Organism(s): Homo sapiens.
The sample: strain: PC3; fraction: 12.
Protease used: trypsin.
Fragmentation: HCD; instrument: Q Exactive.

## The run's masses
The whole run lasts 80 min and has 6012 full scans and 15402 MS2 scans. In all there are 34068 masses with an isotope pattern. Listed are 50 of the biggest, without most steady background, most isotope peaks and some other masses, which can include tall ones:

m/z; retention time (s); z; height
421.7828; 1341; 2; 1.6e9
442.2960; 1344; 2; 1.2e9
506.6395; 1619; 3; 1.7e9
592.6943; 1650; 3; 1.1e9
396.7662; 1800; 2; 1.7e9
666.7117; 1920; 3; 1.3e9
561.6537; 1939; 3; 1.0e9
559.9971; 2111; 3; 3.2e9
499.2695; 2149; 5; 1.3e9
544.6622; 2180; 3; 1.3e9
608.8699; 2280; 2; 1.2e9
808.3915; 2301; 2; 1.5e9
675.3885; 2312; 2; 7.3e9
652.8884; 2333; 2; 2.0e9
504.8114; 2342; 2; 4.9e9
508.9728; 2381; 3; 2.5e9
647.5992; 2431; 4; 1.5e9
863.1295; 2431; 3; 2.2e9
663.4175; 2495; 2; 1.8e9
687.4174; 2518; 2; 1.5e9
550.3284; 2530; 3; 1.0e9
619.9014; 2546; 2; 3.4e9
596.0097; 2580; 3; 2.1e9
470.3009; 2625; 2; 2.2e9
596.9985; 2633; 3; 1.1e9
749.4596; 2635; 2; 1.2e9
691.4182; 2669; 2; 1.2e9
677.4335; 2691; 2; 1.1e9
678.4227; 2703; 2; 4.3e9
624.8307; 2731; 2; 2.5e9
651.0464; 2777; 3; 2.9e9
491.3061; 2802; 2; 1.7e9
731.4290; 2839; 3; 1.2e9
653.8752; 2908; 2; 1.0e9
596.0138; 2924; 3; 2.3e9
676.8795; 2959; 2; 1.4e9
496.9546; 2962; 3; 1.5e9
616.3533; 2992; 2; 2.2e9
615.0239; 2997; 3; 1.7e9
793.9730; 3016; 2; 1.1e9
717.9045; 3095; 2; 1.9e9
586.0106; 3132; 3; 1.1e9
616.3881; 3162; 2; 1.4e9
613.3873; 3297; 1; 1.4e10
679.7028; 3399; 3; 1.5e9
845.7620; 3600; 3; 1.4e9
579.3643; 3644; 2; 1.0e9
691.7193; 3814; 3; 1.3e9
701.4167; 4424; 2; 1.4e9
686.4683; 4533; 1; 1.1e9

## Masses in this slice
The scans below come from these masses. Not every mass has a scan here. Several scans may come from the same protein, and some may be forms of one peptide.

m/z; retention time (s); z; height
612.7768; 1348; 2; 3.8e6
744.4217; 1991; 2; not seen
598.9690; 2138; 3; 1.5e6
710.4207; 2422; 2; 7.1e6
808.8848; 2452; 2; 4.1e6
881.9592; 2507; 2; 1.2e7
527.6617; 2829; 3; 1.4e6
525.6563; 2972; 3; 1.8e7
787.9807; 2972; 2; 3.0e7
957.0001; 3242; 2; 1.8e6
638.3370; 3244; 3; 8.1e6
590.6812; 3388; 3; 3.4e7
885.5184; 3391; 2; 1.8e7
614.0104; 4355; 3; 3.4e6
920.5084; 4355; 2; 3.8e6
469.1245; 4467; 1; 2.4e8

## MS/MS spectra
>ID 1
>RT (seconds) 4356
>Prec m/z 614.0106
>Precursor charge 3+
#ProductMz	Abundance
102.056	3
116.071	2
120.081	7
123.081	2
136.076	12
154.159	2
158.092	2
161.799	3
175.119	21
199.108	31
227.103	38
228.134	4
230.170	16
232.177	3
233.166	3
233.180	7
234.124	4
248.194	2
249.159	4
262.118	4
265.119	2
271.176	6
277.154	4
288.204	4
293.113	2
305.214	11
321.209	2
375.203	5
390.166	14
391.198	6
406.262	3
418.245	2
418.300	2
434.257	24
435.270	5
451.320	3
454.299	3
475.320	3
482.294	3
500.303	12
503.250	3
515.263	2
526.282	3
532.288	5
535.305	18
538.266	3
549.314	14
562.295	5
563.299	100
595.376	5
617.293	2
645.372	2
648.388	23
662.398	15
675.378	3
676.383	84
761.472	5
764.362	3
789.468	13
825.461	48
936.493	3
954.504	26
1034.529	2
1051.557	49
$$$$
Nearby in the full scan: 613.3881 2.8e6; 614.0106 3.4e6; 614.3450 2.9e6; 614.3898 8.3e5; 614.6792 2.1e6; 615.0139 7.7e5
Best match: [+304.2071]-EELIPEYLNFIR
Estimated confidence: 0.99
From: Heat shock protein HSP 90-alpha (HSP90AA1, P07900) (or a close relative)
Labelled peaks:
mz,ion
563.299,b2
676.383,b3
1051.557,y8
825.461,y6
227.103,int(PE)
199.108,int(PE-CO)
954.504,y7
434.257,b1
648.388,a3
175.119,y1
535.305,a2
662.398,y5
390.166,int(PEY)
549.314,y4
789.468,b4
136.076,immonium Y
305.214,intact tag
120.081,immonium F
271.176,y2-NH3
391.198,int(YLN)
761.472,a4
375.203,int(LNF)
532.288,y4-NH3
435.270,y3
228.134,int(LN)
234.124,int(NF-CO)
288.204,y2
262.118,int(NF)
249.159,int(YL-CO)
277.154,int(YL)
406.262,a1
503.250,int(IPEY)
526.282,y8++
102.056,immonium E
936.493,y7-H2O
764.362,int(PEYLNF)
538.266,int(YLNF)
1034.529,y8-NH3
617.293,int(PEYLN)
265.119,int(EY-CO)
418.245,y3-NH3
293.113,int(EY)
158.092,y1-NH3
645.372,y5-NH3

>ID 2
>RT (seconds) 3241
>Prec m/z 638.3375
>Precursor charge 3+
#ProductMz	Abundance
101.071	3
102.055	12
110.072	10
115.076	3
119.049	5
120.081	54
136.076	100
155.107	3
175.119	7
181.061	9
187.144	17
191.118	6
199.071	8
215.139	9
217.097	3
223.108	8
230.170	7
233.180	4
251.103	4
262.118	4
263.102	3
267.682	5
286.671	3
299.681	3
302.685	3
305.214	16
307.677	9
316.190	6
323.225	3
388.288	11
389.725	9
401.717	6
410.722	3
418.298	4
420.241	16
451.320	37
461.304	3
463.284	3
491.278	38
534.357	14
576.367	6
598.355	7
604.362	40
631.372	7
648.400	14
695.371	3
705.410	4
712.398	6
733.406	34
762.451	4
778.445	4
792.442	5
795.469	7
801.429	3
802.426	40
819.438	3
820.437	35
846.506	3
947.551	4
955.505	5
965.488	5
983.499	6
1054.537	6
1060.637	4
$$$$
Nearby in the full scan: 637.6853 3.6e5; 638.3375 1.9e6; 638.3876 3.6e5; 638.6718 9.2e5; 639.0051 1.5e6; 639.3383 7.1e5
Best match: [+304.2071]-N[+0.9840]ALESYAFNM[+15.9949]K[+304.2071]
Estimated confidence: 0.99
From: Heat shock 70 kDa protein 1A (HSPA1A, P0DMV8) (or a close relative)
Labelled peaks:
mz,ion
136.076,immonium Y
120.081,immonium F
604.362,b3
802.426,b5-H2O
491.278,b2
451.320,y1
820.437,b5
733.406,b4
420.241,b1
305.214,intact tag
534.357,y2-CH4SO
648.400,y3-CH4SO
102.055,immonium E
223.108,int(SY-CO)
598.355,y2
795.469,y4-CH4SO
983.499,b6
1054.537,b7
712.398,y3
576.367,a3
965.488,b6-H2O
955.505,a6
267.682,y2-CH4SO++
792.442,a5
262.118,int(FN)
251.103,int(SY)
705.410,a4
463.284,a2
695.371,y3-NH3
299.681,y2++

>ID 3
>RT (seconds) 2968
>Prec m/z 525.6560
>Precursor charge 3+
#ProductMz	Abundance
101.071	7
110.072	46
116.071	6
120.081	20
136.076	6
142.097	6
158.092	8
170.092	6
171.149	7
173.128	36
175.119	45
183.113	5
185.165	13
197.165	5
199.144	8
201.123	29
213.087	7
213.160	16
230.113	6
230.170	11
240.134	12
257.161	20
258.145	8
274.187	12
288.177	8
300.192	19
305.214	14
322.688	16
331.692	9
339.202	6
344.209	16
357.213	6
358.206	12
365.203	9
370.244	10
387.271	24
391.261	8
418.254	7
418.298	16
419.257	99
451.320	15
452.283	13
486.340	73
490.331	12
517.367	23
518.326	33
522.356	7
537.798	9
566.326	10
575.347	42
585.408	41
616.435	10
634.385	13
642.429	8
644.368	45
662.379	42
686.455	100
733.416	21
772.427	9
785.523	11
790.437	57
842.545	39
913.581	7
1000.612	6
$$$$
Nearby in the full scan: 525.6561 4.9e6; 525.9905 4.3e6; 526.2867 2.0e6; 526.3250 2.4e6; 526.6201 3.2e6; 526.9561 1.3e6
Best match: [+304.2071]-NVGSAGVTVVIVR
Estimated confidence: 0.99
From: Phosphoserine aminotransferase (PSAT1, Q9Y617)
Labelled peaks:
mz,ion
686.455,y6
419.257,b1
486.340,y4
790.437,b6
175.119,y1
644.368,b4-H2O
575.347,b3
662.379,b4
585.408,y5
842.545,y8
173.128,int(VT-CO)
518.326,b2
201.123,int(VT)
387.271,y3
733.416,b5
257.161,y2-NH3
300.192,int(VTV)
213.160,int(VI)
305.214,intact tag
634.385,a4
185.165,int(VI-CO)
490.331,a2
240.134,int(GVT-H2O)
274.187,y2
785.523,y7
370.244,y3-NH3
772.427,b6-H2O
158.092,y1-NH3
391.261,a1
199.144,int(VV)
258.145,int(GVT)
913.581,y9
171.149,int(VV-CO)
357.213,int(GVTV)
1000.612,y10
183.113,int(VT-H2O)

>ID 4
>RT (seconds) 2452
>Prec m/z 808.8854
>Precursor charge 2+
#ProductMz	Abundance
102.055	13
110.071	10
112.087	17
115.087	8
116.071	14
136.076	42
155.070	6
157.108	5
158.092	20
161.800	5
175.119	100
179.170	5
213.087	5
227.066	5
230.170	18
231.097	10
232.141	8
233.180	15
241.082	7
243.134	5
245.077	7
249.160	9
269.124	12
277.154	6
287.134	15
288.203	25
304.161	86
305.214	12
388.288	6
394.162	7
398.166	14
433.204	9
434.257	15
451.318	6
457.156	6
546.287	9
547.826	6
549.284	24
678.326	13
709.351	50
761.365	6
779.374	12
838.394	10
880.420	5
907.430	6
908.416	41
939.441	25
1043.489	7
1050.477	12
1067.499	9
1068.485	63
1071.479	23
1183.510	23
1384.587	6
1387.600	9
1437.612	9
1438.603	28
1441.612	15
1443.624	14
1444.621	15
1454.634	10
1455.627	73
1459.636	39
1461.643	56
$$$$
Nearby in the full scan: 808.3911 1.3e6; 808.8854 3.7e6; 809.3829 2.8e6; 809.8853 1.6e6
Best match: [+304.2071]-EDQ[+0.9840]TEYLEER
Estimated confidence: 0.99
From: Heat shock protein HSP 90-alpha (HSP90AA1, P07900) (or a close relative)
Labelled peaks:
mz,ion
175.119,y1
304.161,y2
1068.485,y8
709.351,y5
136.076,immonium Y
908.416,b5
939.441,y7
549.284,b2
1183.510,y9
1071.479,b6
158.092,y1-NH3
112.087,immonium R-NH3
287.134,y2-NH3
434.257,b1
102.055,immonium E
678.326,b3
1050.477,y8-H2O
305.214,intact tag
779.374,b4
838.394,y6
231.097,int(Q[+0.9840]T)
249.160,int(YL-CO)
433.204,y3
546.287,y4
394.162,int(TEY)
245.077,int(DQ[+0.9840])
1043.489,a6
761.365,b4-H2O
277.154,int(YL)
213.087,int(Q[+0.9840]T-H2O)
157.108,y1-H2O
880.420,a5
243.134,int(LE)

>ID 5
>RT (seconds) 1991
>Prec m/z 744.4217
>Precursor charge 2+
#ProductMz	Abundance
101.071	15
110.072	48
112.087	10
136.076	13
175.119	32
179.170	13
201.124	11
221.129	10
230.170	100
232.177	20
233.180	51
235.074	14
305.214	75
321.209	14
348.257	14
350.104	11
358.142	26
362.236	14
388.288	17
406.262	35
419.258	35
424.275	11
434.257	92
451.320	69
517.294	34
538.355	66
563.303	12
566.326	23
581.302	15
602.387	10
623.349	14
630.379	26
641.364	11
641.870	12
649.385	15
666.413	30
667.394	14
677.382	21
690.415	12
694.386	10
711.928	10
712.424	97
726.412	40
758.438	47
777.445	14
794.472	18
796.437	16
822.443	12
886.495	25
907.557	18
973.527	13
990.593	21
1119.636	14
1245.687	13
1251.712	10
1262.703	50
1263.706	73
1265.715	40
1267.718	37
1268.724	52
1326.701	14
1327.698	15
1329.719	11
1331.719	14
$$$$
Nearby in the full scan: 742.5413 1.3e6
Best match: [+304.2071]-EM[+15.9949]LQQSK[+304.2071]
Estimated confidence: 0.99
From: Heat shock protein HSP 90-alpha (HSP90AA1, P07900) (or a close relative)
Labelled peaks:
mz,ion
712.424,p-CH4SO++
434.257,b1
305.214,intact tag
451.320,y1
538.355,y2
758.438,b4-CH4SO
406.262,a1
517.294,b2-CH4SO
666.413,y3
630.379,b3-CH4SO
886.495,b5-CH4SO
990.593,y6-CH4SO
794.472,y4
907.557,y5
649.385,y3-NH3
101.071,immonium Q
581.302,b2
777.445,y4-NH3
973.527,b6-CH4SO
822.443,b4
694.386,b3

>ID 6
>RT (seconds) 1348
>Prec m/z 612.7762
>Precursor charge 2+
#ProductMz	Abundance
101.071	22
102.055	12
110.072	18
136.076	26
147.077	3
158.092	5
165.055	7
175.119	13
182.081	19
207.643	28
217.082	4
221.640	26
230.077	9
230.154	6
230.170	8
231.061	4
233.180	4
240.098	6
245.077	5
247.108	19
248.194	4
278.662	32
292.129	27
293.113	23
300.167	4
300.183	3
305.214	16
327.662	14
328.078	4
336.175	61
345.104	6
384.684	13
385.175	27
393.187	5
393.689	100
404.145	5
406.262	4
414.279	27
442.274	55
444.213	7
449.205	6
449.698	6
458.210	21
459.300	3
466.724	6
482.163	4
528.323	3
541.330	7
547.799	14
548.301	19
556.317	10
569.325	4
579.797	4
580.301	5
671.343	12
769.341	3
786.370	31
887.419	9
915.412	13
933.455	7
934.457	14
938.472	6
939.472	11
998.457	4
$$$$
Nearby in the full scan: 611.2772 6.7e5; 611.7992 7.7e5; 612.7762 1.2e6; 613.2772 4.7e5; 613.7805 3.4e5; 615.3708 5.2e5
Best match: [+304.2071]-HNDDEQY
Estimated confidence: 0.98
From: Heat shock protein HSP 90-alpha (HSP90AA1, P07900) (or a close relative)
Labelled peaks:
mz,ion
393.689,b4++
442.274,b1
786.370,b4
414.279,a1
292.129,y2-H2O
385.175,b4-NH3++
136.076,immonium Y
293.113,y2-NH3
101.071,immonium Q
458.210,b5++
182.081,y1
110.072,immonium H
305.214,intact tag
915.412,b5
384.684,b4-H2O++
102.055,immonium E
671.343,b3
556.317,b2
887.419,a5
230.077,int(ND)
345.104,int(NDD)
449.698,b5-NH3++
449.205,b5-H2O++
245.077,int(DE)
231.061,int(DD)
217.082,int(DE-CO)
769.341,b4-NH3
528.323,a2

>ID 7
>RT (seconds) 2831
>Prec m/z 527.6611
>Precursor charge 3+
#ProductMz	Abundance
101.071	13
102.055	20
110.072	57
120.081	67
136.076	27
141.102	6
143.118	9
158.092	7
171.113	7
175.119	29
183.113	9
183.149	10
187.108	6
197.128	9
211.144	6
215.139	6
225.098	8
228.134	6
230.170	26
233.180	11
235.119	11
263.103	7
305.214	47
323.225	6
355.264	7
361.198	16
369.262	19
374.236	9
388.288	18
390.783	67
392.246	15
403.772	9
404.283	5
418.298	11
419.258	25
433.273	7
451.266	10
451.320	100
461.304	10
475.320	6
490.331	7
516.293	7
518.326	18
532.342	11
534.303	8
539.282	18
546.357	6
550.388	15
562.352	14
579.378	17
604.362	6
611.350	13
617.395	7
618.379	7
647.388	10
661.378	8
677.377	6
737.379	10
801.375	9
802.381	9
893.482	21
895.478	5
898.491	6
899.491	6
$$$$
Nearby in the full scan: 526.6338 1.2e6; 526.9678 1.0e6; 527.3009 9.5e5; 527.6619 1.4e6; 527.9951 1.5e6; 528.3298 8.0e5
Best match: LPHSVLLEIQK[+304.2071]
Estimated confidence: 0.99
From: Phosphoserine aminotransferase (PSAT1, Q9Y617)
Labelled peaks:
mz,ion
451.320,y1
110.072,immonium H
305.214,intact tag
102.055,immonium E
579.378,y2
562.352,y2-NH3
101.071,immonium Q
183.149,a2
647.388,b6
534.303,b5
516.293,b5-H2O
617.395,y8++
211.144,b2

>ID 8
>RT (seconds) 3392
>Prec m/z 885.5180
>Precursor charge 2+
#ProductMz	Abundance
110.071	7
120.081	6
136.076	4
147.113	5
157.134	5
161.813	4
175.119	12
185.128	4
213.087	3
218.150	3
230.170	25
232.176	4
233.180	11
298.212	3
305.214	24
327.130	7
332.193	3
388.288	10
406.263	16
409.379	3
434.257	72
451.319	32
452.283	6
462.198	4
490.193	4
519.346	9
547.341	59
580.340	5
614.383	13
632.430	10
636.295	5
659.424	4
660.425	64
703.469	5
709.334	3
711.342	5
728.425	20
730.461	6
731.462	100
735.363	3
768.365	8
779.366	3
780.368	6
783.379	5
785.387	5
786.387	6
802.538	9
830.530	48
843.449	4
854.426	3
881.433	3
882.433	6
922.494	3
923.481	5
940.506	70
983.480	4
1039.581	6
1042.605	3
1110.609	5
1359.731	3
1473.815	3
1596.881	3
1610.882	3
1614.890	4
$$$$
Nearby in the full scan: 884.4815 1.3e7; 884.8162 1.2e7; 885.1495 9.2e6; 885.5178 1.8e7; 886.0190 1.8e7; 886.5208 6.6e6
Best match: [+304.2071]-ELLAVPDNYK[+304.2071]
Estimated confidence: 0.99
From: Phosphoserine aminotransferase (PSAT1, Q9Y617)
Labelled peaks:
mz,ion
731.462,b4
434.257,b1
940.506,y5
660.425,b3
547.341,b2
830.530,b5
451.319,y1
305.214,intact tag
728.425,y3
406.263,a1
614.383,y2
632.430,a3
519.346,a2
802.538,a5
327.130,int(PDN)
1039.581,y6
703.469,a4
1110.609,y7
157.134,int(LA-CO)
923.481,y5-NH3
185.128,int(LA)
843.449,y4
490.193,int(PDNY)
136.076,immonium Y
922.494,y5-H2O
1042.605,b7
213.087,int(PD)
298.212,int(LLA)

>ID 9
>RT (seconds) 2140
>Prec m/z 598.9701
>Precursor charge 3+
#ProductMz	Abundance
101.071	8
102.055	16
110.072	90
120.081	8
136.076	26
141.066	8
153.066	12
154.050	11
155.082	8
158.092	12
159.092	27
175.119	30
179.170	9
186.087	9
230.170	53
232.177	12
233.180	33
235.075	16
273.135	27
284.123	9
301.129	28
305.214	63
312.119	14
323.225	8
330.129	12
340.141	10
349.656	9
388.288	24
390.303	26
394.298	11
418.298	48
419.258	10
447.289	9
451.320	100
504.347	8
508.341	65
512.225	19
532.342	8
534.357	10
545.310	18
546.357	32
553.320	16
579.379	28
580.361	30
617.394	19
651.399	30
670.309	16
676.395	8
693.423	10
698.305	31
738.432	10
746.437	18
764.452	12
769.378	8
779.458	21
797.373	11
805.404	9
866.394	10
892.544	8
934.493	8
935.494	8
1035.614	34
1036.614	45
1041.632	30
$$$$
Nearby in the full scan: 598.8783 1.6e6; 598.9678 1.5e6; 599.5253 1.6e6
Best match: HYGPGWVSM[+15.9949]ANAGK[+304.2071]
Estimated confidence: 0.99
From: Peptidyl-prolyl cis-trans isomerase B (PPIB, P23284)
Labelled peaks:
mz,ion
451.320,y1
110.072,immonium H
508.341,y2
305.214,intact tag
698.305,b6
301.129,b2
579.379,y3
159.092,immonium W
273.135,a2
136.076,immonium Y
512.225,b5
670.309,a6
764.452,y5
797.373,b7
693.423,y4
866.394,b8-H2O
340.141,b3-H2O
349.656,b6++
676.395,y4-NH3
769.378,a7

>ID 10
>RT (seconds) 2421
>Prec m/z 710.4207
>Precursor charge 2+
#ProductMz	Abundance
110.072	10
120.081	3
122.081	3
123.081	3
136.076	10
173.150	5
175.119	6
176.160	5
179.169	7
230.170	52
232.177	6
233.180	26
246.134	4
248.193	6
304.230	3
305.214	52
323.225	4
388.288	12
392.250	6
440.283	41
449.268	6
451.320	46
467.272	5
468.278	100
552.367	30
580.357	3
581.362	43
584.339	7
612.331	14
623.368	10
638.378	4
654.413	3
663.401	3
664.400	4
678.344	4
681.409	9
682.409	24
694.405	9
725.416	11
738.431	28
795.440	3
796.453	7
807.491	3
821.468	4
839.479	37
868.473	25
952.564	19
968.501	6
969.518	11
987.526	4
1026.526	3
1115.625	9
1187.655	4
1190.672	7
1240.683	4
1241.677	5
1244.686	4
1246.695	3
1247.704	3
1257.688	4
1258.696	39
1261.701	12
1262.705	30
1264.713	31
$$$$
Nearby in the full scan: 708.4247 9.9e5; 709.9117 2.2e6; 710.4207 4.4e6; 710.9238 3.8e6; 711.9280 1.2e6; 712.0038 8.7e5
Best match: [+304.2071]-YITGETK[+304.2071]
Estimated confidence: 0.99
From: Heat shock protein HSP 90-alpha (HSP90AA1, P07900) (or a close relative)
Labelled peaks:
mz,ion
468.278,b1
305.214,intact tag
451.320,y1
581.362,b2
440.283,a1
839.479,y5
552.367,y2
738.431,y4
868.473,b5
682.409,b3
952.564,y6
969.518,b6
136.076,immonium Y
681.409,y3
821.468,y5-H2O
664.400,b3-H2O
663.401,y3-H2O
654.413,a3

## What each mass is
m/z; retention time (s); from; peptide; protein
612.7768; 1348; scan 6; [+304.2071]-HNDDEQY; HSP90AA1 (or a close relative)
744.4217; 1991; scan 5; [+304.2071]-EM[+15.9949]LQQSK[+304.2071]; HSP90AA1 (or a close relative)
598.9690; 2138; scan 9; HYGPGWVSM[+15.9949]ANAGK[+304.2071]; PPIB
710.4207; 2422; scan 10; [+304.2071]-YITGETK[+304.2071]; HSP90AA1 (or a close relative)
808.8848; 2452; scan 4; [+304.2071]-EDQ[+0.9840]TEYLEER; HSP90AA1 (or a close relative)
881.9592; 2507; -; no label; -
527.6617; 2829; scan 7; LPHSVLLEIQK[+304.2071]; PSAT1
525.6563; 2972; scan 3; [+304.2071]-NVGSAGVTVVIVR; PSAT1
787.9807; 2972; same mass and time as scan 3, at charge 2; [+304.2071]-NVGSAGVTVVIVR; PSAT1
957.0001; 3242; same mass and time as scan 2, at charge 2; [+304.2071]-N[+0.9840]ALESYAFNM[+15.9949]K[+304.2071]; HSPA1A (or a close relative)
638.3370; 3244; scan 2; [+304.2071]-N[+0.9840]ALESYAFNM[+15.9949]K[+304.2071]; HSPA1A (or a close relative)
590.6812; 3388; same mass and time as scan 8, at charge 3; [+304.2071]-ELLAVPDNYK[+304.2071]; PSAT1
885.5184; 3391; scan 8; [+304.2071]-ELLAVPDNYK[+304.2071]; PSAT1
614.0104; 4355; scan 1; [+304.2071]-EELIPEYLNFIR; HSP90AA1 (or a close relative)
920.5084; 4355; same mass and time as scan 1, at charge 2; [+304.2071]-EELIPEYLNFIR; HSP90AA1 (or a close relative)
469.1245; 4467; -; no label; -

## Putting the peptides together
- Scans 1, 4, 5, 6 and 10: 5 peptides of Heat shock protein HSP 90-alpha (HSP90AA1, P07900). These scans cover residues 154-160, 192-201, 375-386, 401-407 and 493-499 of its 732 residues. Each could also come from a close relative.
- Scans 3, 7 and 8: 3 peptides of Phosphoserine aminotransferase (PSAT1, Q9Y617). These scans cover residues 17-27, 62-71 and 201-213 of its 370 residues.